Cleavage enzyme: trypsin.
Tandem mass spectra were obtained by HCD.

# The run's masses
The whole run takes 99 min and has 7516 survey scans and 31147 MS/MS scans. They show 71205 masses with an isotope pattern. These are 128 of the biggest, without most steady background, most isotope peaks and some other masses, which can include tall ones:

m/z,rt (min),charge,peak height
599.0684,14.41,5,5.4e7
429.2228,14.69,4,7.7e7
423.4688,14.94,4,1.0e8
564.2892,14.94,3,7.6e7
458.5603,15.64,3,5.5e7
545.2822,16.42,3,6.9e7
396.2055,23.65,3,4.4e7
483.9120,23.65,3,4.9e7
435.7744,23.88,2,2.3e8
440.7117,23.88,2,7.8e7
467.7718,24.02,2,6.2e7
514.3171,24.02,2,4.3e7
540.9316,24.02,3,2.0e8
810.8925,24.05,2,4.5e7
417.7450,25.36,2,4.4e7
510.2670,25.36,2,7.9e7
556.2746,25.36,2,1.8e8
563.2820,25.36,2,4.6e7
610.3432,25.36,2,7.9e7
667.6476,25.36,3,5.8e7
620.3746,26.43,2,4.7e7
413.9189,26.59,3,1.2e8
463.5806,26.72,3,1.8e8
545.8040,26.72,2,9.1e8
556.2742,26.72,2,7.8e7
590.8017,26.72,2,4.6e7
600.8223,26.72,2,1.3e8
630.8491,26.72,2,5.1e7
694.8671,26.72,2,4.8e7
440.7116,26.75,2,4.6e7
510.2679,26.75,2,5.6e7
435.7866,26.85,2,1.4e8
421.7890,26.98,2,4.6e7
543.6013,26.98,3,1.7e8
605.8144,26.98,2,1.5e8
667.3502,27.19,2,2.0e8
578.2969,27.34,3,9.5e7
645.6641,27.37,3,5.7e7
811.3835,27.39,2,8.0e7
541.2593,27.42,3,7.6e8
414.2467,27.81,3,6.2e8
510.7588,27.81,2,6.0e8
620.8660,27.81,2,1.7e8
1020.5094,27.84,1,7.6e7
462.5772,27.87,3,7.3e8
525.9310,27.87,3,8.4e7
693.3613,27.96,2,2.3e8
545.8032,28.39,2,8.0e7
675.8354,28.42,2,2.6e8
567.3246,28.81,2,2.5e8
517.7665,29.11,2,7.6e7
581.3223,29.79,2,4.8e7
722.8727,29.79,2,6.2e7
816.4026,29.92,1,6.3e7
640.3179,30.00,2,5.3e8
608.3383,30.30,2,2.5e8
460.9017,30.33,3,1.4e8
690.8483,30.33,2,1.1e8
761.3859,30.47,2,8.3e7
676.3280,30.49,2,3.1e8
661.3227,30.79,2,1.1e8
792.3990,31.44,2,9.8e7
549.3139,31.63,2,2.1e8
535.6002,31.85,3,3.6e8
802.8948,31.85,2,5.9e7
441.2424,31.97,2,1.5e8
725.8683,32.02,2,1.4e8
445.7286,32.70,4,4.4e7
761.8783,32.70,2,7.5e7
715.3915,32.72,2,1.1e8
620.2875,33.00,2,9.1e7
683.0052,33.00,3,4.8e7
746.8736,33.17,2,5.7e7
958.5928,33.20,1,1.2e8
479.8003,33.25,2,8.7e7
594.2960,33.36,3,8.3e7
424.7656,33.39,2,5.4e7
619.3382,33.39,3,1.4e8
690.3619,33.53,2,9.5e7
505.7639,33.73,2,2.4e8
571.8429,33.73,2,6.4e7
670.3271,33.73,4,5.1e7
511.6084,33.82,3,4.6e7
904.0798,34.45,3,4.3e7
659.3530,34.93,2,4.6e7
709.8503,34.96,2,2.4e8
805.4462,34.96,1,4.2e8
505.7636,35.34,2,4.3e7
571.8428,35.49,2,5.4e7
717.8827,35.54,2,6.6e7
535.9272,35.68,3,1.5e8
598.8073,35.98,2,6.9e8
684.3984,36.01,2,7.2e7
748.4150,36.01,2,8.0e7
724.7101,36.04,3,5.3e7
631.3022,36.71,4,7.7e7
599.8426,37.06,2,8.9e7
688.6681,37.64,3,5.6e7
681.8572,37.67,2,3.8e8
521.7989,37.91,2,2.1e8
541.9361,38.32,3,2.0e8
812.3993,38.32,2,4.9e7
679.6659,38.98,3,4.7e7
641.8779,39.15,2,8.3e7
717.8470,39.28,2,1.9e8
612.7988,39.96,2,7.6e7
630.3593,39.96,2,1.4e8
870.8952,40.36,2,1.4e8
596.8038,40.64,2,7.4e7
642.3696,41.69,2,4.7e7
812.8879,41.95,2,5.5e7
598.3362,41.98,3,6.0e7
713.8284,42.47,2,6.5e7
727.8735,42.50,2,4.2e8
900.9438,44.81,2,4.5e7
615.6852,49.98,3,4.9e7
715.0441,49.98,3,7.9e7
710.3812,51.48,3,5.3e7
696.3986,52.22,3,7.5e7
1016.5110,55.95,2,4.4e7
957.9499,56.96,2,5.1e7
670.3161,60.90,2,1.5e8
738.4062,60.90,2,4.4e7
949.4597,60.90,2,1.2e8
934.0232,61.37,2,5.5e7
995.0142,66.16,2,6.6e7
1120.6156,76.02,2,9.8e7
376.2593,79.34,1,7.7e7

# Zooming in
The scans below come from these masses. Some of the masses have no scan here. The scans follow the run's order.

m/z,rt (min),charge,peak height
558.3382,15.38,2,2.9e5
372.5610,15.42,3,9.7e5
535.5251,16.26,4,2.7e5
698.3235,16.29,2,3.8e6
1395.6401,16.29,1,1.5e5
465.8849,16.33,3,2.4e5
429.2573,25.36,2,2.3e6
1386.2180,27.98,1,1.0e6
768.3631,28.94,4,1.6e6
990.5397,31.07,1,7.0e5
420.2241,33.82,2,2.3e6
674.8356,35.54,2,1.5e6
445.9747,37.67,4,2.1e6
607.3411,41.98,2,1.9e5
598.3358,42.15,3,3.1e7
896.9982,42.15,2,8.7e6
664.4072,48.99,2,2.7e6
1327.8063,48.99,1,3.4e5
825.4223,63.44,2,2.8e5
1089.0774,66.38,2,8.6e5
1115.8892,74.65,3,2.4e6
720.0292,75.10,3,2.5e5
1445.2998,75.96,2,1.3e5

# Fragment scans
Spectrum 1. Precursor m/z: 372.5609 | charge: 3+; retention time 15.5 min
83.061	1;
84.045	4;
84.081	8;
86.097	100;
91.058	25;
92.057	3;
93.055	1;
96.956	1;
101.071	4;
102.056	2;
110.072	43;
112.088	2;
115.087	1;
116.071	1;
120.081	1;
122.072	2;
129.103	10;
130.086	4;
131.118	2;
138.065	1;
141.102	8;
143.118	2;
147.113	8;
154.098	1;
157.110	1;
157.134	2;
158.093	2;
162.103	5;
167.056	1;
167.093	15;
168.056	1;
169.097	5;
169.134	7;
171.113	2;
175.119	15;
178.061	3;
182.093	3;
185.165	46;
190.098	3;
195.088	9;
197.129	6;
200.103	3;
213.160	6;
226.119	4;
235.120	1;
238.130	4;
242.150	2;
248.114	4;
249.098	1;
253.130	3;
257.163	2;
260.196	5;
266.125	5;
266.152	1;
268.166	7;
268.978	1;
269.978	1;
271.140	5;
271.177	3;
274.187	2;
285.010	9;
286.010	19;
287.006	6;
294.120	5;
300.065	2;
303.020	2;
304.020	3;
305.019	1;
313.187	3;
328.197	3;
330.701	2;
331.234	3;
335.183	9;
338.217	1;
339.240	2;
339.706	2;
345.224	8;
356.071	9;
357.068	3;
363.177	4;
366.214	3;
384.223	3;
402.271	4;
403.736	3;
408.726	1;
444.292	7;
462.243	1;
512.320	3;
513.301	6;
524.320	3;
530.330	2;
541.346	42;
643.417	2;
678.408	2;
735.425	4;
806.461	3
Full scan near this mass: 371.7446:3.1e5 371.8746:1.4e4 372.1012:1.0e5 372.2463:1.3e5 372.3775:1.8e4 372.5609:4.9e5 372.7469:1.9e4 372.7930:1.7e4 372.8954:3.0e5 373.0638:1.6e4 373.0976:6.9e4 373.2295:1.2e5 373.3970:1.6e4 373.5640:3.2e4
Identified fragments: 175.119 (y1 +R) | 274.187 (y2 +V) | 345.224 (y3 +A) | 444.292 (y4 +V) | 541.346 (y5 +P) | 271.177 (y5^2) | 678.408 (y6 +H) | 339.706 (y6^2) | 735.425 (y7 +G) | 806.461 (y8 +A) | 403.736 (y8^2) | 213.160 (b2 +VI) | 157.110 (y1-H2O) | 158.093 (y1-NH3) | 257.163 (y2-NH3) | 328.197 (y3-NH3) | 524.320 (y5-NH3) | 185.165 (a2) | 141.102 (internal PA-CO) | 143.118 (internal VA-CO) | 167.093 (internal GH-CO) | 169.097 (internal PA) | 169.134 (internal PV-CO) | 171.113 (internal VA) | 195.088 (internal GH) | 197.129 (internal PV) | 226.119 (internal PAG) | 235.120 (internal HP) | 266.125 (internal AGH) | 268.166 (internal PVA) | 363.177 (internal PAGH) | 86.097 (Imm-L/I) | 110.072 (Imm-H) | 112.088 (Imm-R-NH3)
Proposed peptide: VIPAGHPVAVR, near certain

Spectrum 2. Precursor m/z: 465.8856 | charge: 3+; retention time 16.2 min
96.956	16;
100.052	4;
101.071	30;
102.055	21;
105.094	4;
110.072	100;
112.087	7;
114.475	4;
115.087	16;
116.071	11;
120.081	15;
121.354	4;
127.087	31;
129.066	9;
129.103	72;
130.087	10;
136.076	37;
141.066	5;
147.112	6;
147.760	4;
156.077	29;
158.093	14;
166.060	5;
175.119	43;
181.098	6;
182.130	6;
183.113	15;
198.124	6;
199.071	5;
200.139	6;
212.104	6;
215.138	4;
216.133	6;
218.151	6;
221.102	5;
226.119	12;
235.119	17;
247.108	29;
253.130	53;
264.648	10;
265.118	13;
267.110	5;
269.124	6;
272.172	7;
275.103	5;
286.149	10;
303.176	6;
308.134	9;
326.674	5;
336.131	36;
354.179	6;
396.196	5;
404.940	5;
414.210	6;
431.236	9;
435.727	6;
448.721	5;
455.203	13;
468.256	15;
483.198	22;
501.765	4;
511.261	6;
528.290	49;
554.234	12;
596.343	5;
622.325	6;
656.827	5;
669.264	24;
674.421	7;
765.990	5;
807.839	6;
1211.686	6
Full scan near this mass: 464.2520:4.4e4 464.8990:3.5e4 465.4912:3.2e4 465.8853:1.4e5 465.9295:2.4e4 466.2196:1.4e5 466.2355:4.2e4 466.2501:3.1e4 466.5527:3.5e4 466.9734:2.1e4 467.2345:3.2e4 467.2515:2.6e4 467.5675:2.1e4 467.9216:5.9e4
Identified fragments: 175.119 (y1 +R) | 303.176 (y2 +Q) | 431.236 (y3 +Q) | 528.290 (y4 +P) | 264.648 (y4^2) | 354.179 (y9^3) | 199.071 (b2 +(pyro)-QS) | 336.131 (b3 +H) | 483.198 (b4 +F) | 554.234 (b5 +A) | 669.264 (b6 +D) | 158.093 (y1-NH3) | 286.149 (y2-NH3) | 414.210 (y3-NH3) | 511.261 (y4-NH3) | 448.721 (y8-NH3^2) | 308.134 (a3) | 455.203 (a4) | 101.071 (Imm-Q) | 110.072 (Imm-H) | 112.087 (Imm-R-NH3) | 120.081 (Imm-F)
Proposed peptide: (pyro)-QSHFADAQPQQR, near certain

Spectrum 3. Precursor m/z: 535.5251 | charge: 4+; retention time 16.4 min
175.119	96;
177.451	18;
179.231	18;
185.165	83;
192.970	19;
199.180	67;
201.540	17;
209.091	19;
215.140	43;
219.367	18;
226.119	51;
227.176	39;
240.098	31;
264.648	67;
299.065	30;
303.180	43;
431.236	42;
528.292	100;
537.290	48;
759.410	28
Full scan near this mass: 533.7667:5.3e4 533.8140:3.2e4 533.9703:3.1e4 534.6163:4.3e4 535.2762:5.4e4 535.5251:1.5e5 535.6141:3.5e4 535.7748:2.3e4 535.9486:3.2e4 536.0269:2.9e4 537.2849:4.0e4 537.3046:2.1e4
Identified fragments: 175.119 (y1 +R) | 303.180 (y2 +Q) | 431.236 (y3 +Q) | 528.292 (y4 +P) | 264.648 (y4^2) | 227.176 (b2 +IL) | 199.180 (a2) | 226.119 (internal QP)
Proposed peptide: ILENQKQSHFADAQPQQR isolated at M+1, very likely

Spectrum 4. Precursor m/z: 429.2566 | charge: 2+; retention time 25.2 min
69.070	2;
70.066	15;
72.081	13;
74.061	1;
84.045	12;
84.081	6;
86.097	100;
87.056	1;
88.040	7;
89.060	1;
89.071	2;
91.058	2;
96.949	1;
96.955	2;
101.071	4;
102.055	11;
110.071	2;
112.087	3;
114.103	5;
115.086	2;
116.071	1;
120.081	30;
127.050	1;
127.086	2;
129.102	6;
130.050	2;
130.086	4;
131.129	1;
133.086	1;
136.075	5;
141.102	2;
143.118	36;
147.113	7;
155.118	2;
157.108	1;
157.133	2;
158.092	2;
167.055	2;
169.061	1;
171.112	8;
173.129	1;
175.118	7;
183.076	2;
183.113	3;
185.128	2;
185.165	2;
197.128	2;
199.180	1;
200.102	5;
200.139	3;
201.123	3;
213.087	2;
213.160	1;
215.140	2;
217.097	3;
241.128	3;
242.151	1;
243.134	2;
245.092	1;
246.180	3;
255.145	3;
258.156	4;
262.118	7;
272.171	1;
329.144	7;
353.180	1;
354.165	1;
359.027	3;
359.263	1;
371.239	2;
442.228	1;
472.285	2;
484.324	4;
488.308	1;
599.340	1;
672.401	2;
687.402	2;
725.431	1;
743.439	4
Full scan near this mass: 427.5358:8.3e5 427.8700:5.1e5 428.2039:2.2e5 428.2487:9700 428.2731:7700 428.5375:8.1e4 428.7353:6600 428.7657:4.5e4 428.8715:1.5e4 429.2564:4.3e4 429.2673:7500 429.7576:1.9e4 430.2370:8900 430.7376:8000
Identified fragments: 147.113 (y1 +K) | 246.180 (y2 +V) | 359.263 (y3 +L) | 488.308 (y4 +Q(deam)) | 687.402 (y6 +AQ) | 171.112 (b2 +GL) | 242.151 (b3 +A) | 129.102 (y1-H2O) | 130.086 (y1-NH3) | 599.340 (y5-NH3) | 353.180 (b4-NH3) | 143.118 (a2) | 157.133 (internal LA-CO) | 185.128 (internal LA) | 185.165 (internal LV-CO) | 200.102 (internal AQ) | 213.160 (internal LV) | 215.140 (internal Q(deam)L-CO) | 243.134 (internal Q(deam)L) | 329.144 (internal AQQ(deam)) | 442.228 (internal LAQQ(deam)) | 72.081 (Imm-V) | 84.045 (Imm-Q-NH3) | 84.081 (Imm-K-NH3) | 86.097 (Imm-L/I) | 101.071 (Imm-Q)
Proposed peptide: GLAQQ(deam)LVK, likely

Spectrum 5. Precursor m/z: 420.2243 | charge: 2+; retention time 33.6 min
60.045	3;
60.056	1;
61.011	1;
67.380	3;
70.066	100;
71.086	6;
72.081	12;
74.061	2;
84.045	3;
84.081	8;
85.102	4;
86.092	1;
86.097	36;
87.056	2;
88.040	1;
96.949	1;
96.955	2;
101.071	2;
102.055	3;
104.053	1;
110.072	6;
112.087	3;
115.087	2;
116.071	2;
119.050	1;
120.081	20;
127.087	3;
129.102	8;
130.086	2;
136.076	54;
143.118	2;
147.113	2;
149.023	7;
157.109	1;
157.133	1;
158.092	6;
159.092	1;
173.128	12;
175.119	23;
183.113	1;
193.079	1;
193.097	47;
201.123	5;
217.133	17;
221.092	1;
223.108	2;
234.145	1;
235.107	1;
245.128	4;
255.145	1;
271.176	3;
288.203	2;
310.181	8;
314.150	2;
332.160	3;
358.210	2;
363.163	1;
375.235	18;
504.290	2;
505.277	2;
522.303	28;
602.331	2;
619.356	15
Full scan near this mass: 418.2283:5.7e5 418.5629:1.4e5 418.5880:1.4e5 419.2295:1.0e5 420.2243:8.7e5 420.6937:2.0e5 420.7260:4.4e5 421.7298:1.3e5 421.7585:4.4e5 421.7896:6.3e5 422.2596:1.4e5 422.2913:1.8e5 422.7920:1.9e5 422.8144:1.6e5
Identified fragments: 175.119 (y1 +R) | 288.203 (y2 +L) | 375.235 (y3 +S) | 522.303 (y4 +F) | 619.356 (y5 +P) | 310.181 (y5^2) | 221.092 (b2 +GY) | 157.109 (y1-H2O) | 158.092 (y1-NH3) | 271.176 (y2-NH3) | 358.210 (y3-NH3) | 504.290 (y4-H2O) | 505.277 (y4-NH3) | 602.331 (y5-NH3) | 193.097 (a2) | 173.128 (internal SL-CO) | 183.113 (internal SL-H2O) | 201.123 (internal SL) | 217.133 (internal PF-CO) | 235.107 (internal FS) | 245.128 (internal PF) | 314.150 (internal PFS-H2O) | 332.160 (internal PFS) | 60.045 (Imm-S) | 70.066 (Imm-P) | 86.097 (Imm-L/I) | 112.087 (Imm-R-NH3) | 120.081 (Imm-F) | 136.076 (Imm-Y)
Proposed peptide: GYPFSLR, likely

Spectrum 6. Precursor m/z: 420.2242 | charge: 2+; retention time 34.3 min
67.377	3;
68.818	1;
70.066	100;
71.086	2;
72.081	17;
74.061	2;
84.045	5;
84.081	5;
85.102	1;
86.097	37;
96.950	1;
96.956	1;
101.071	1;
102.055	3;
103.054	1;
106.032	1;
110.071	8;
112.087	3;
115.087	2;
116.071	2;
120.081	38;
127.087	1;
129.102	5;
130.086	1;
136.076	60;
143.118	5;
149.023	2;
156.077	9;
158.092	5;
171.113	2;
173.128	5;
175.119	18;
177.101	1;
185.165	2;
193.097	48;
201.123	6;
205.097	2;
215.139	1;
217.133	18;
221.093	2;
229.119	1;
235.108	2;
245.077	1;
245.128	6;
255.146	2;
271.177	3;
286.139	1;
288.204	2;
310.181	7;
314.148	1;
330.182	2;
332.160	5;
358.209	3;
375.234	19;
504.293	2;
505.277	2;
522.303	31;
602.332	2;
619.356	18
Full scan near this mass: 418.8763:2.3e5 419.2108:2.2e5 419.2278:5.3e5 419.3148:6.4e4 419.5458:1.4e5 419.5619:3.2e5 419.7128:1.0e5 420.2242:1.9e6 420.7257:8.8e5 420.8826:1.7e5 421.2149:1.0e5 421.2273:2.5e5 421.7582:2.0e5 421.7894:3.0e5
Identified fragments: 175.119 (y1 +R) | 288.204 (y2 +L) | 375.234 (y3 +S) | 522.303 (y4 +F) | 619.356 (y5 +P) | 310.181 (y5^2) | 221.093 (b2 +GY) | 158.092 (y1-NH3) | 271.177 (y2-NH3) | 358.209 (y3-NH3) | 504.293 (y4-H2O) | 505.277 (y4-NH3) | 602.332 (y5-NH3) | 193.097 (a2) | 173.128 (internal SL-CO) | 201.123 (internal SL) | 217.133 (internal PF-CO) | 235.108 (internal FS) | 245.128 (internal PF) | 314.148 (internal PFS-H2O) | 332.160 (internal PFS) | 70.066 (Imm-P) | 86.097 (Imm-L/I) | 112.087 (Imm-R-NH3) | 120.081 (Imm-F) | 136.076 (Imm-Y)
Proposed peptide: GYPFSLR, likely

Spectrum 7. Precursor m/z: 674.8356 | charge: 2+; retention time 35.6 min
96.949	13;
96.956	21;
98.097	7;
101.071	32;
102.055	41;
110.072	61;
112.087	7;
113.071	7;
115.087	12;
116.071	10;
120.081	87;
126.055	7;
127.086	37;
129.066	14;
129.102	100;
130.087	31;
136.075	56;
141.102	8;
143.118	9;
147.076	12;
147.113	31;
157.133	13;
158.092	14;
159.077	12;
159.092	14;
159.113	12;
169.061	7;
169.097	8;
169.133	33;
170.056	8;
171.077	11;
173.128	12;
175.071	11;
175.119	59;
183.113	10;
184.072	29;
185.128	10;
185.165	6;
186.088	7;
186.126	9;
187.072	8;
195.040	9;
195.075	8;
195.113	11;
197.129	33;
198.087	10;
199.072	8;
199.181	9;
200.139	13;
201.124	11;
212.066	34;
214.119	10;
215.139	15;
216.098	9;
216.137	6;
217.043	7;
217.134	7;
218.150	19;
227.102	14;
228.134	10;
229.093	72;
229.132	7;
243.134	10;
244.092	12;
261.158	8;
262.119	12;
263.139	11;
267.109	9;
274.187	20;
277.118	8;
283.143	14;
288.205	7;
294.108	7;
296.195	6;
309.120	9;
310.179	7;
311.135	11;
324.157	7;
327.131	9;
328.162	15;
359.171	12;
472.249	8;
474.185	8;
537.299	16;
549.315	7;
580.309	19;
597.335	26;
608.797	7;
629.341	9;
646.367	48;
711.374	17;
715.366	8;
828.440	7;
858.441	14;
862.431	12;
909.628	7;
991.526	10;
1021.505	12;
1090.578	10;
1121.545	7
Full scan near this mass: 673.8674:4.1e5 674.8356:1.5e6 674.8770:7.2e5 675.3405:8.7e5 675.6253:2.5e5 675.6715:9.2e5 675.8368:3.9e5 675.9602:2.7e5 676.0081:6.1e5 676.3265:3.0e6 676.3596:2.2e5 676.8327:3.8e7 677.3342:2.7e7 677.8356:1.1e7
Identified fragments: 175.119 (y1 +R) | 274.187 (y2 +V) | 597.335 (y5 +PPE) | 711.374 (y6 +N) | 858.441 (y7 +F) | 1021.505 (y8 +Y) | 229.093 (b2 +NN) | 328.162 (b3 +V) | 158.092 (y1-NH3) | 580.309 (y5-NH3) | 212.066 (b2-NH3) | 311.135 (b3-NH3) | 324.157 (internal PPE) | 359.171 (internal FNP) | 102.055 (Imm-E) | 112.087 (Imm-R-NH3) | 120.081 (Imm-F) | 136.075 (Imm-Y)
Proposed peptide: NNVYFNPPEVR, near certain

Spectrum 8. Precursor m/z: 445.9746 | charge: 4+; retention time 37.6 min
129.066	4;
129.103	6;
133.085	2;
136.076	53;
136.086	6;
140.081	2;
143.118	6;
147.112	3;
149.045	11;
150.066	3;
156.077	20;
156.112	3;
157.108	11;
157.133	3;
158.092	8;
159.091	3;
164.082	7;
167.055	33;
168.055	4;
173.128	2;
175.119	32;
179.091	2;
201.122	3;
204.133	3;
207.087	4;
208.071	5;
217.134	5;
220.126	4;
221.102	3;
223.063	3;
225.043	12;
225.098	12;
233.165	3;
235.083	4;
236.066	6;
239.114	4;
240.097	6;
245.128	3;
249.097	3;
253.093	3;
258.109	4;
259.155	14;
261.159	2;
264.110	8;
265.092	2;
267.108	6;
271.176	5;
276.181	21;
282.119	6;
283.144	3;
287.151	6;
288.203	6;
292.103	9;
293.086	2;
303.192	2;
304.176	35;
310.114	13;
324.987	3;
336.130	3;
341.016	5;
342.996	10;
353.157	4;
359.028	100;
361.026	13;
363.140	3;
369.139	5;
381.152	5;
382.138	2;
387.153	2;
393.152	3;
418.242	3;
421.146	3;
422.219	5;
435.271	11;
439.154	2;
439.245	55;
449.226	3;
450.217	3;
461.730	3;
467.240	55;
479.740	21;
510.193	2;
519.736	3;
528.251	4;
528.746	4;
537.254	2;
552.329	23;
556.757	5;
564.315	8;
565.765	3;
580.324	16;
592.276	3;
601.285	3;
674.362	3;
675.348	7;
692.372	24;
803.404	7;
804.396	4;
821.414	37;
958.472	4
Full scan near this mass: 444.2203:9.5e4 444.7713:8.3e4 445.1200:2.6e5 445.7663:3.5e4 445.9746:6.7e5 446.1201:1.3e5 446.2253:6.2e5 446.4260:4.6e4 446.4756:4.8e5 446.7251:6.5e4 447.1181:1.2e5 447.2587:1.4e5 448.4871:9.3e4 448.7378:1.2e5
Identified fragments: 175.119 (y1 +R) | 288.203 (y2 +L) | 435.271 (y3 +F) | 564.315 (y4 +E) | 692.372 (y5 +Q) | 821.414 (y6 +E) | 958.472 (y7 +H) | 479.740 (y7^2) | 537.254 (y8^2 +N(deam)) | 565.765 (y9^2 +G) | 601.285 (y10^2 +A) | 304.176 (b2 +RF) | 467.240 (b3 +Y) | 580.324 (b4 +L) | 157.108 (y1-H2O) | 158.092 (y1-NH3) | 271.176 (y2-NH3) | 418.242 (y3-NH3) | 674.362 (y5-H2O) | 675.348 (y5-NH3) | 803.404 (y6-H2O) | 804.396 (y6-NH3) | 528.251 (y8-H2O^2) | 528.746 (y8-NH3^2) | 556.757 (y9-H2O^2) | 592.276 (y10-H2O^2) | 287.151 (b2-NH3) | 449.226 (b3-H2O) | 450.217 (b3-NH3) | 276.181 (a2) | 439.245 (a3) | 552.329 (a4) | 129.066 (internal AG) | 225.098 (internal N(deam)H-CO) | 233.165 (internal FL-CO) | 239.114 (internal HE-CO) | 240.097 (internal EQ-H2O) | 249.097 (internal HE-H2O) | 253.093 (internal N(deam)H) | 258.109 (internal EQ) | 261.159 (internal FL) | 267.108 (internal HE) | 310.114 (internal GN(deam)H) | 369.139 (internal EQE-H2O) | 381.152 (internal AGN(deam)H) | 382.138 (internal N(deam)HE) | 387.153 (internal EQE) | 439.154 (internal GN(deam)HE) | 510.193 (internal N(deam)HEQ) | 136.076 (Imm-Y)
Proposed peptide: RFYLAGN(deam)HEQEFLR, near certain

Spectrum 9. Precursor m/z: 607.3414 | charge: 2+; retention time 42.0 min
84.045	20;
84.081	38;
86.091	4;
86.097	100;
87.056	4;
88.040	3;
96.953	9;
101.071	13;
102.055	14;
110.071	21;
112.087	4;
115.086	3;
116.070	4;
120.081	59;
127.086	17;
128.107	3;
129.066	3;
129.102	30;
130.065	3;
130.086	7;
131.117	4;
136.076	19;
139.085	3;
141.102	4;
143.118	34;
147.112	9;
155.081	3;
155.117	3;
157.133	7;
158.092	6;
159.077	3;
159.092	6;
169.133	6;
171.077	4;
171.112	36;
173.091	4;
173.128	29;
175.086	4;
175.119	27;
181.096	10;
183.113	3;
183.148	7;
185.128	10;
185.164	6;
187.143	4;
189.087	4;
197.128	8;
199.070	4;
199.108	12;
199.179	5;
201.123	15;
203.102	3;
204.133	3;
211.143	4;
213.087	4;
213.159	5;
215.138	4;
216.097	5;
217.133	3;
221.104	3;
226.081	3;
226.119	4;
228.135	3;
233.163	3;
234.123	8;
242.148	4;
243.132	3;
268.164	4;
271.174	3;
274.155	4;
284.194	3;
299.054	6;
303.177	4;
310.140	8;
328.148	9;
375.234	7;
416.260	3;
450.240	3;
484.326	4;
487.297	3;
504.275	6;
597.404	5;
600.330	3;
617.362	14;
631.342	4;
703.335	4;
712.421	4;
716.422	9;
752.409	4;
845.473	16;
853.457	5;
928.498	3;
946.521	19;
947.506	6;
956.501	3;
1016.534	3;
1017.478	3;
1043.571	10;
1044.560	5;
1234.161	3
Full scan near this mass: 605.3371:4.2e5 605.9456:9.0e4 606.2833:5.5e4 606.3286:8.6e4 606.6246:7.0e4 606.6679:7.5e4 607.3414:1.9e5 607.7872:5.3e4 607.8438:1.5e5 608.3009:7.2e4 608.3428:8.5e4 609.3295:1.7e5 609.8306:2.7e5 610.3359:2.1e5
Identified fragments: 175.119 (y1 +R) | 375.234 (y3 +SI) | 504.275 (y4 +E) | 617.362 (y5 +L) | 716.422 (y6 +V) | 845.473 (y7 +E) | 946.521 (y8 +T) | 1043.571 (y9 +P) | 171.112 (b2 +AV) | 268.164 (b3 +P) | 158.092 (y1-NH3) | 271.174 (y2-NH3) | 600.330 (y5-NH3) | 928.498 (y8-H2O) | 143.118 (a2) | 310.140 (internal PTE-H2O) | 328.148 (internal PTE) | 84.045 (Imm-E-H2O) | 86.097 (Imm-L/I) | 102.055 (Imm-E) | 112.087 (Imm-R-NH3)
Proposed peptide: AVPTEVLESIR, near certain

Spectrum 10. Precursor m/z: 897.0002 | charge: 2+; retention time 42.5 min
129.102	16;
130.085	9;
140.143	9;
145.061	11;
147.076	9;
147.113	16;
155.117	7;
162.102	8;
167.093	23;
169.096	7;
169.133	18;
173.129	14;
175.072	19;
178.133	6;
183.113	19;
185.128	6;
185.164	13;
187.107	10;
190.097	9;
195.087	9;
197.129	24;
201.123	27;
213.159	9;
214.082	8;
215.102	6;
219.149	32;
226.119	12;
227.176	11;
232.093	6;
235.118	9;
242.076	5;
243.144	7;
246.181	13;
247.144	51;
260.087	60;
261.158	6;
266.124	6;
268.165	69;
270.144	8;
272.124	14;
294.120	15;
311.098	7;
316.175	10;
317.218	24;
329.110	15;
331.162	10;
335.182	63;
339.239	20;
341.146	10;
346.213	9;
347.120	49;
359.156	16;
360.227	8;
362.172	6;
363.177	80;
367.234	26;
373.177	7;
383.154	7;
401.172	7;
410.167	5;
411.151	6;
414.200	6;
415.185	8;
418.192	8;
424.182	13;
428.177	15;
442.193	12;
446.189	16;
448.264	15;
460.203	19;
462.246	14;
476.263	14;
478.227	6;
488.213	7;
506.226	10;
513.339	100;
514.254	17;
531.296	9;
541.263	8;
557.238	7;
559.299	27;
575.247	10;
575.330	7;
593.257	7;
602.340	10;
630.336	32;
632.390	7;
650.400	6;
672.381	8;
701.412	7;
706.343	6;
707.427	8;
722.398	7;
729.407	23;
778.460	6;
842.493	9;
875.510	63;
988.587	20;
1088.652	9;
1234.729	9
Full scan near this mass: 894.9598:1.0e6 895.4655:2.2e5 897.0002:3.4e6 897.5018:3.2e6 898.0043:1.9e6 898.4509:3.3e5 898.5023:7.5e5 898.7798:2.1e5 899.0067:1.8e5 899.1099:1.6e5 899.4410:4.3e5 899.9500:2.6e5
Identified fragments: 147.113 (y1 +K) | 246.181 (y2 +V) | 317.218 (y3 +A) | 513.339 (y5 +PV) | 650.400 (y6 +H) | 707.427 (y7 +G) | 778.460 (y8 +A) | 875.510 (y9 +P) | 988.587 (y10 +I) | 1234.729 (y12 +FV) | 201.123 (b2 +LS) | 460.203 (b5 +SGD) | 706.343 (b7 +VF) | 129.102 (y1-H2O) | 130.085 (y1-NH3) | 183.113 (b2-H2O) | 270.144 (b3-H2O) | 442.193 (b5-H2O) | 541.263 (b6-H2O) | 173.129 (a2) | 214.082 (internal SSG-H2O) | 226.119 (internal PAG) | 232.093 (internal SSG) | 242.076 (internal SGD-H2O) | 260.087 (internal SGD) | 266.124 (internal AGH) | 268.165 (internal PVA) | 272.124 (internal GDV) | 346.213 (internal VFV) | 347.120 (internal SSGD) | 359.156 (internal SGDV) | 360.227 (internal FVI) | 362.172 (internal DVF) | 363.177 (internal PAGH) | 367.234 (internal PVAV) | 559.299 (internal PAGHPV)
Proposed peptide: LSSGDVFVIPAGHPVAVK, near certain

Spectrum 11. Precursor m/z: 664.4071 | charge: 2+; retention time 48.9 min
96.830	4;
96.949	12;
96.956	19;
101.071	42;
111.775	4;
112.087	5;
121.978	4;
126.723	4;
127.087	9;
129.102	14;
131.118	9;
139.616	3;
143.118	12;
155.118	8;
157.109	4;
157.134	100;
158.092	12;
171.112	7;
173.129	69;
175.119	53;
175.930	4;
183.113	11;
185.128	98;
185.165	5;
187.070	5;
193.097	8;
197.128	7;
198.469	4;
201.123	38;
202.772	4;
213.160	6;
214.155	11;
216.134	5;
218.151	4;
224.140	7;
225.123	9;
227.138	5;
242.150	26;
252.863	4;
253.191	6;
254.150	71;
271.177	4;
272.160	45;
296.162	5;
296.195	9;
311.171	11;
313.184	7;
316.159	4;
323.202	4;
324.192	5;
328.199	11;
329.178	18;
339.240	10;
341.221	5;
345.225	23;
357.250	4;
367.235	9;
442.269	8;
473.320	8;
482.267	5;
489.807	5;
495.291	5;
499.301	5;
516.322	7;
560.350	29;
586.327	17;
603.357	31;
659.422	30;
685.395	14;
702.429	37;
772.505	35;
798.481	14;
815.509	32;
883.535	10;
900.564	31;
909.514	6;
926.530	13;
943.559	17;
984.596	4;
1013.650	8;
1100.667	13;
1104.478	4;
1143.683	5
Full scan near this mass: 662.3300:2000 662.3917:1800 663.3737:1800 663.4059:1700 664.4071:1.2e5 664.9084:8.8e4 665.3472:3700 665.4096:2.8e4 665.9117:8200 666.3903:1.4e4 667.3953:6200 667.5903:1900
Identified fragments: 175.119 (y1 +R) | 345.225 (y3 +GI) | 516.322 (y4 +K(carb)) | 603.357 (y5 +S) | 702.429 (y6 +V) | 815.509 (y7 +L) | 943.559 (y8 +Q) | 1143.683 (y10 +SL) | 185.128 (b2 +AL) | 272.160 (b3 +S) | 157.109 (y1-H2O) | 158.092 (y1-NH3) | 271.177 (y2-NH3) | 328.199 (y3-NH3) | 499.301 (y4-NH3) | 586.327 (y5-NH3) | 685.395 (y6-NH3) | 798.481 (y7-NH3) | 254.150 (b3-H2O) | 367.235 (b4-H2O) | 495.291 (b5-H2O) | 157.134 (a2) | 143.118 (internal GI-CO) | 171.112 (internal GI) | 173.129 (internal LS-CO) | 183.113 (internal LS-H2O) | 185.165 (internal LV-CO) | 201.123 (internal LS) | 213.160 (internal LV) | 214.155 (internal LQ-CO) | 242.150 (internal LQ) | 316.159 (internal SK(carb)G) | 442.269 (internal LSLQ) | 101.071 (Imm-Q) | 112.087 (Imm-R-NH3)
Proposed peptide: ALSLQLVSK(carb)GIR, very likely

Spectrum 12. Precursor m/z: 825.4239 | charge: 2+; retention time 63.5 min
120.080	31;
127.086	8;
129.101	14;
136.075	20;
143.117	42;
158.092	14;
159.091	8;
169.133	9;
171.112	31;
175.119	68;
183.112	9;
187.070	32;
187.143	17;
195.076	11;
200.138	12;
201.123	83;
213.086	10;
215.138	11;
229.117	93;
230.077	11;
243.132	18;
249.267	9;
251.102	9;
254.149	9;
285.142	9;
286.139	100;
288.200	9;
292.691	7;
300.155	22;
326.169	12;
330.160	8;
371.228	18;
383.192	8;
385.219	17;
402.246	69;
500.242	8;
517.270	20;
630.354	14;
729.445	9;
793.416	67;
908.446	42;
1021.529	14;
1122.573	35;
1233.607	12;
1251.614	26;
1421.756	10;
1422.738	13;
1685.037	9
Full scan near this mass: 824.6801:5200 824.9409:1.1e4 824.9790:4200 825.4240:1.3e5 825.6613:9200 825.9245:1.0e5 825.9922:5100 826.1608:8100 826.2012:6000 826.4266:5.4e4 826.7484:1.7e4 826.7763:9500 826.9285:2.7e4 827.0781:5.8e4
Identified fragments: 175.119 (y1 +R) | 288.200 (y2 +L) | 402.246 (y3 +N) | 517.270 (y4 +D) | 630.354 (y5 +L) | 793.416 (y6 +Y) | 908.446 (y7 +D) | 1021.529 (y8 +L) | 1122.573 (y9 +T) | 1251.614 (y10 +E) | 229.117 (b2 +VE) | 286.139 (b3 +G) | 158.092 (y1-NH3) | 385.219 (y3-NH3) | 500.242 (y4-NH3) | 1233.607 (y10-H2O) | 201.123 (a2) | 143.117 (internal GL-CO) | 171.112 (internal GL) | 187.070 (internal EG) | 187.143 (internal TL-CO) | 215.138 (internal TL) | 230.077 (internal DN) | 243.132 (internal LE) | 300.155 (internal EGL) | 136.075 (Imm-Y)
Proposed peptide: VEGLETLDYLDNLR, near certain

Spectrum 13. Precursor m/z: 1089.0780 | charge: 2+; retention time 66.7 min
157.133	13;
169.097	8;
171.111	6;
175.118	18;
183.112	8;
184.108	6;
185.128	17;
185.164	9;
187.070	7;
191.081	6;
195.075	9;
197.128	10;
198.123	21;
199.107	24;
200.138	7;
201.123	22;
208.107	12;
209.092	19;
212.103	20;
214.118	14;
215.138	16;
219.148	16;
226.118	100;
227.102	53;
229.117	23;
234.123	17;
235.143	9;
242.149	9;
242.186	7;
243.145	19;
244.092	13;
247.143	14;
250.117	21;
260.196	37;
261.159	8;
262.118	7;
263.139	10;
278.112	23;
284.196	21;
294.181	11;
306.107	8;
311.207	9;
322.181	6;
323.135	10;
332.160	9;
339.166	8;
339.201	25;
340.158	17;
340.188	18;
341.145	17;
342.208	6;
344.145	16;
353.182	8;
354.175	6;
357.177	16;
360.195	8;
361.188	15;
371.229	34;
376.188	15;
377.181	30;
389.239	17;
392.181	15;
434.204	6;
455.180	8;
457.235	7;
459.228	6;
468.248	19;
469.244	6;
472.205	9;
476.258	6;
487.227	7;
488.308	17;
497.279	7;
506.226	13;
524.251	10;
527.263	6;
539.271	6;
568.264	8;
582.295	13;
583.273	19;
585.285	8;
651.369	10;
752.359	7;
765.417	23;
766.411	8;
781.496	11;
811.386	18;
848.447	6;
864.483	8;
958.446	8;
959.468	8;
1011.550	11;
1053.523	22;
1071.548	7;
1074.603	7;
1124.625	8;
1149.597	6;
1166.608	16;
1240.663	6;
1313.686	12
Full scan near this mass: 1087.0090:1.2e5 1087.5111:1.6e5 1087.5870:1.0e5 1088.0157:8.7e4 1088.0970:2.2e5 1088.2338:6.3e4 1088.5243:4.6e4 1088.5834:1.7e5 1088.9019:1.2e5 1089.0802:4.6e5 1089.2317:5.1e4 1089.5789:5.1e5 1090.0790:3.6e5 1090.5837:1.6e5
Identified fragments: 260.196 (y2 +IK) | 389.239 (y3 +E) | 488.308 (y4 +V) | 651.369 (y5 +Y) | 765.417 (y6 +N) | 864.483 (y7 +V) | 1011.550 (y8 +F) | 1124.625 (y9 +I) | 243.145 (b2 +KN) | 469.244 (b4 +PQ(deam)) | 1053.523 (b9) | 527.263 (b9^2) | 1166.608 (b10 +I) | 1313.686 (b11 +F) | 959.468 (b16^2) | 242.186 (y2-H2O) | 371.229 (y3-H2O) | 226.118 (b2-NH3) | 1149.597 (b10-NH3) | 340.188 (internal PQ(deam)L) | 341.145 (internal NPQ(deam)) | 344.145 (internal DLD) | 357.177 (internal LQD) | 361.188 (internal FVN) | 376.188 (internal DIF) | 377.181 (internal VNY) | 392.181 (internal YVE) | 468.248 (internal PQ(deam)LQ) | 472.205 (internal QDLD) | 506.226 (internal NYVE) | 524.251 (internal FVNY) | 583.273 (internal PQ(deam)LQD)
Proposed peptide: KNPQ(deam)LQDLDIFVNYVEIK, toss-up or KNPQLQ(deam)DLDIFVNYVEIK, long shot or KN(deam)PQLQDLDIFVNYVEIK, long shot
Too few site-determining ions to place the modification firmly.

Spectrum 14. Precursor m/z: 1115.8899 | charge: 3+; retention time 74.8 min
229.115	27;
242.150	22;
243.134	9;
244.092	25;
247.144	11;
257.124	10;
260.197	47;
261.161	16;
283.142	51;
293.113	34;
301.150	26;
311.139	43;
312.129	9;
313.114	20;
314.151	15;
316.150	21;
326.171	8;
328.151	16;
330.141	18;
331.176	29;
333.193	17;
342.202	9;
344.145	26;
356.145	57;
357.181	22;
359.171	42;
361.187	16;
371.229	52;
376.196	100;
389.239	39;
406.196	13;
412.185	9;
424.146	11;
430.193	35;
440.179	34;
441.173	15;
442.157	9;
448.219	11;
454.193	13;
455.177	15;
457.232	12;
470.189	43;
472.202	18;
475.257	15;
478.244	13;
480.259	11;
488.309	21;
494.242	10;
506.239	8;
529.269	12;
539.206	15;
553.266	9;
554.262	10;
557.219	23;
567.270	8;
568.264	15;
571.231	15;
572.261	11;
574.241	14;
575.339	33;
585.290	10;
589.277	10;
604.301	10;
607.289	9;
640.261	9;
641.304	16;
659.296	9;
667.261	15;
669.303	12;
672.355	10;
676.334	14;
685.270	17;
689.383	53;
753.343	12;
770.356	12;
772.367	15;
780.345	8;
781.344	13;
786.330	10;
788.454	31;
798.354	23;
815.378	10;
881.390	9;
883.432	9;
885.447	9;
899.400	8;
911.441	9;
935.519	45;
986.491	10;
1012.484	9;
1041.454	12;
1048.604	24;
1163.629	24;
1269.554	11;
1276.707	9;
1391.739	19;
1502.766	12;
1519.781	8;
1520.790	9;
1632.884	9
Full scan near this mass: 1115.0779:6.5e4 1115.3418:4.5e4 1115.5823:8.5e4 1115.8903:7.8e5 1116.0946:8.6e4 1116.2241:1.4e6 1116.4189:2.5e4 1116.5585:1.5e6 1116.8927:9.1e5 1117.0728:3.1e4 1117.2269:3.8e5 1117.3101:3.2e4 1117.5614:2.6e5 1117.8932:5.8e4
Identified fragments: -
Proposed peptide: none found

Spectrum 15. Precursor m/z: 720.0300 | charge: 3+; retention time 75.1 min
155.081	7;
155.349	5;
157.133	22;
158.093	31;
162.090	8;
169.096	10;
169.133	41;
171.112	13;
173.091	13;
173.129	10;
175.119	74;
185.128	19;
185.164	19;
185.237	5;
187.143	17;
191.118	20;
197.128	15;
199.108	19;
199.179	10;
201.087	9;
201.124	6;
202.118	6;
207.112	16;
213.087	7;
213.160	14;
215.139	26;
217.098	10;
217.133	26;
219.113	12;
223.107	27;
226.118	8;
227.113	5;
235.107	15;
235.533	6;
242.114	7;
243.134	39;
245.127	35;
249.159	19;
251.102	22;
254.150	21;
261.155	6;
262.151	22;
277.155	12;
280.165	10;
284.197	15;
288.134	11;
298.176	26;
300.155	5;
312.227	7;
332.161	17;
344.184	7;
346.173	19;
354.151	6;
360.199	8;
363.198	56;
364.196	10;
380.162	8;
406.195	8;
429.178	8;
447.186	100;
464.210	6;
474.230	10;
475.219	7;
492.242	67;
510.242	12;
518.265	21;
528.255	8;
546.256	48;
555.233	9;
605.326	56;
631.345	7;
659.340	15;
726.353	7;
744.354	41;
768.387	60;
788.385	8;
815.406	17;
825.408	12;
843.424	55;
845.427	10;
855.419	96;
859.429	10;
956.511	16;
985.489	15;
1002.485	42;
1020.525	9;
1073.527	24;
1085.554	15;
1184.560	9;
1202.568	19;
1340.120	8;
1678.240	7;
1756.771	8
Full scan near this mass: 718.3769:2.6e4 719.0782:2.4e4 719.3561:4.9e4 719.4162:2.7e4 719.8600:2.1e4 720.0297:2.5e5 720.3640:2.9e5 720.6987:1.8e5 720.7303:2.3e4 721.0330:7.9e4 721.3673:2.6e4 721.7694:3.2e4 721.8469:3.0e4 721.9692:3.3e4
Identified fragments: 175.119 (y1 +R) | 262.151 (y2 +S) | 363.198 (y3 +T) | 492.242 (y4 +E) | 605.326 (y5 +L) | 768.387 (y6 +Y) | 855.419 (y7 +S) | 1002.485 (y8 +F) | 1073.527 (y9 +A) | 1202.568 (y10 +E) | 199.108 (b2 +TP) | 298.176 (b3 +V) | 744.354 (b7) | 843.424 (b8 +V) | 956.511 (b9 +I) | 1085.554 (b10 +E) | 158.093 (y1-NH3) | 245.127 (y2-NH3) | 346.173 (y3-NH3) | 474.230 (y4-H2O) | 475.219 (y4-NH3) | 528.255 (y9-H2O^2) | 1184.560 (y10-H2O) | 280.165 (b3-H2O) | 726.353 (b7-H2O) | 825.408 (b8-H2O) | 171.112 (a2) | 169.133 (internal PV-CO) | 173.091 (internal EA-CO) | 185.164 (internal VI-CO) | 191.118 (internal AF-CO) | 197.128 (internal PV) | 201.087 (internal EA) | 207.112 (internal FS-CO) | 213.160 (internal VI) | 215.139 (internal IE-CO) | 217.098 (internal FS-H2O) | 219.113 (internal AF) | 223.107 (internal SY-CO) | 235.107 (internal FS) | 243.134 (internal IE) | 249.159 (internal YL-CO) | 251.102 (internal SY) | 277.155 (internal YL) | 332.161 (internal PFS) | 344.184 (internal LET) | 406.195 (internal YLE) | 447.186 (internal PFSD) | 546.256 (internal PFSDV) | 659.340 (internal PFSDVI)
Proposed peptide: TPVPFSDVIEAFSYLETSR, near certain

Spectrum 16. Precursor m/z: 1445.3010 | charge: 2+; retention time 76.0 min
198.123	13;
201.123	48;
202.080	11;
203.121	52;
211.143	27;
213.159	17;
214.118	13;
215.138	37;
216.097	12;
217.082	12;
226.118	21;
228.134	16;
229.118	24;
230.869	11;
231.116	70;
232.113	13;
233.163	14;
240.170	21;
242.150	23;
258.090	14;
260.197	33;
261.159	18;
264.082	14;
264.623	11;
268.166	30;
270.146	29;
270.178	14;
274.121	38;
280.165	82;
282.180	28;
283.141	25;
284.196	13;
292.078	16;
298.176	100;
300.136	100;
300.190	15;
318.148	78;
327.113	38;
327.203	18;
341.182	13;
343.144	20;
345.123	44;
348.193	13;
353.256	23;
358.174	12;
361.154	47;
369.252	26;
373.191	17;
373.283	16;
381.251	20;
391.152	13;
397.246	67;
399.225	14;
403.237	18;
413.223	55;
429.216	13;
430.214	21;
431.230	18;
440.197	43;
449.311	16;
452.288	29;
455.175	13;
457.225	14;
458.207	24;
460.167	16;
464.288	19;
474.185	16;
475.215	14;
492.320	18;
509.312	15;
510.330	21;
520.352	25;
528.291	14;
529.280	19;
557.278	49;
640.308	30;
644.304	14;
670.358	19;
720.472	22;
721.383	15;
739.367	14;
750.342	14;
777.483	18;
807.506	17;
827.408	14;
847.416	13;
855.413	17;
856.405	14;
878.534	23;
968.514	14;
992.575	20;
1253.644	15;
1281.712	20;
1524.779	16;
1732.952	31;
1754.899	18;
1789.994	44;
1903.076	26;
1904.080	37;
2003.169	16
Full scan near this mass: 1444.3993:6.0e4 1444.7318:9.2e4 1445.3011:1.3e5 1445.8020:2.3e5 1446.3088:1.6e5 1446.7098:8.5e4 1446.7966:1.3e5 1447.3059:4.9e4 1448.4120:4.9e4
Identified fragments: 260.197 (y2 +IK) | 373.283 (y3 +L) | 520.352 (y4 +F) | 720.472 (y6 +SL) | 807.506 (y7 +S) | 878.534 (y8 +A) | 992.575 (y9 +N) | 1281.712 (y12 +STT) | 1732.952 (y16) | 1789.994 (y17 +G) | 1903.076 (y18 +L) | 231.116 (b2 +MV) | 318.148 (b3 +S) | 431.230 (b4 +I) | 300.136 (b3-H2O) | 413.223 (b4-H2O) | 203.121 (a2) | 403.237 (a4) | 268.166 (internal LGP) | 280.165 (internal PSL-H2O) | 282.180 (internal VSI-H2O) | 298.176 (internal PSL) | 300.190 (internal VSI) | 327.113 (internal C(cam)PS-H2O) | 343.144 (internal SIC(cam)-H2O) | 345.123 (internal C(cam)PS) | 348.193 (internal SLF) | 361.154 (internal SIC(cam)) | 381.251 (internal LGPI) | 397.246 (internal PSLV) | 452.288 (internal PILQ) | 458.207 (internal SIC(cam)P) | 510.330 (internal PSLVL) | 1904.080 (y18+i)
Proposed peptide: MVSIC(cam)PSLVLGPILQSTTNASSLFLIK, near certain

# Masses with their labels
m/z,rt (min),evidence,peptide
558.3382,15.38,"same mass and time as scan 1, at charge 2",VIPAGHPVAVR
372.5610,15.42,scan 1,VIPAGHPVAVR
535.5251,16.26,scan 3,ILENQKQSHFADAQPQQR isolated at M+1
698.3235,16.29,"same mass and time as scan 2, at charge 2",(pyro)-QSHFADAQPQQR
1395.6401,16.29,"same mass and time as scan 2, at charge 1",(pyro)-QSHFADAQPQQR
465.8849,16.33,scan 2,(pyro)-QSHFADAQPQQR
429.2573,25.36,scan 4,GLAQQ(deam)LVK (uncertain)
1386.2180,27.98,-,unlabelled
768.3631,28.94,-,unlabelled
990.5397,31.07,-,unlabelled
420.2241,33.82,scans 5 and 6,GYPFSLR (uncertain)
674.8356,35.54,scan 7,NNVYFNPPEVR
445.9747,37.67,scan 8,RFYLAGN(deam)HEQEFLR
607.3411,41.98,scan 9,AVPTEVLESIR
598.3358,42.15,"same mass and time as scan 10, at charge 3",LSSGDVFVIPAGHPVAVK
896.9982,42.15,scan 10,LSSGDVFVIPAGHPVAVK
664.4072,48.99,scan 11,ALSLQLVSK(carb)GIR
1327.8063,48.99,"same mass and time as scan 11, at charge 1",ALSLQLVSK(carb)GIR
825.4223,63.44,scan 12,VEGLETLDYLDNLR
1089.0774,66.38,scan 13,KNPQ(deam)LQDLDIFVNYVEIK (site uncertain)
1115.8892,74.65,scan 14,unlabelled
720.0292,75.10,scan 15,TPVPFSDVIEAFSYLETSR
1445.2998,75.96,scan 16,MVSIC(cam)PSLVLGPILQSTTNASSLFLIK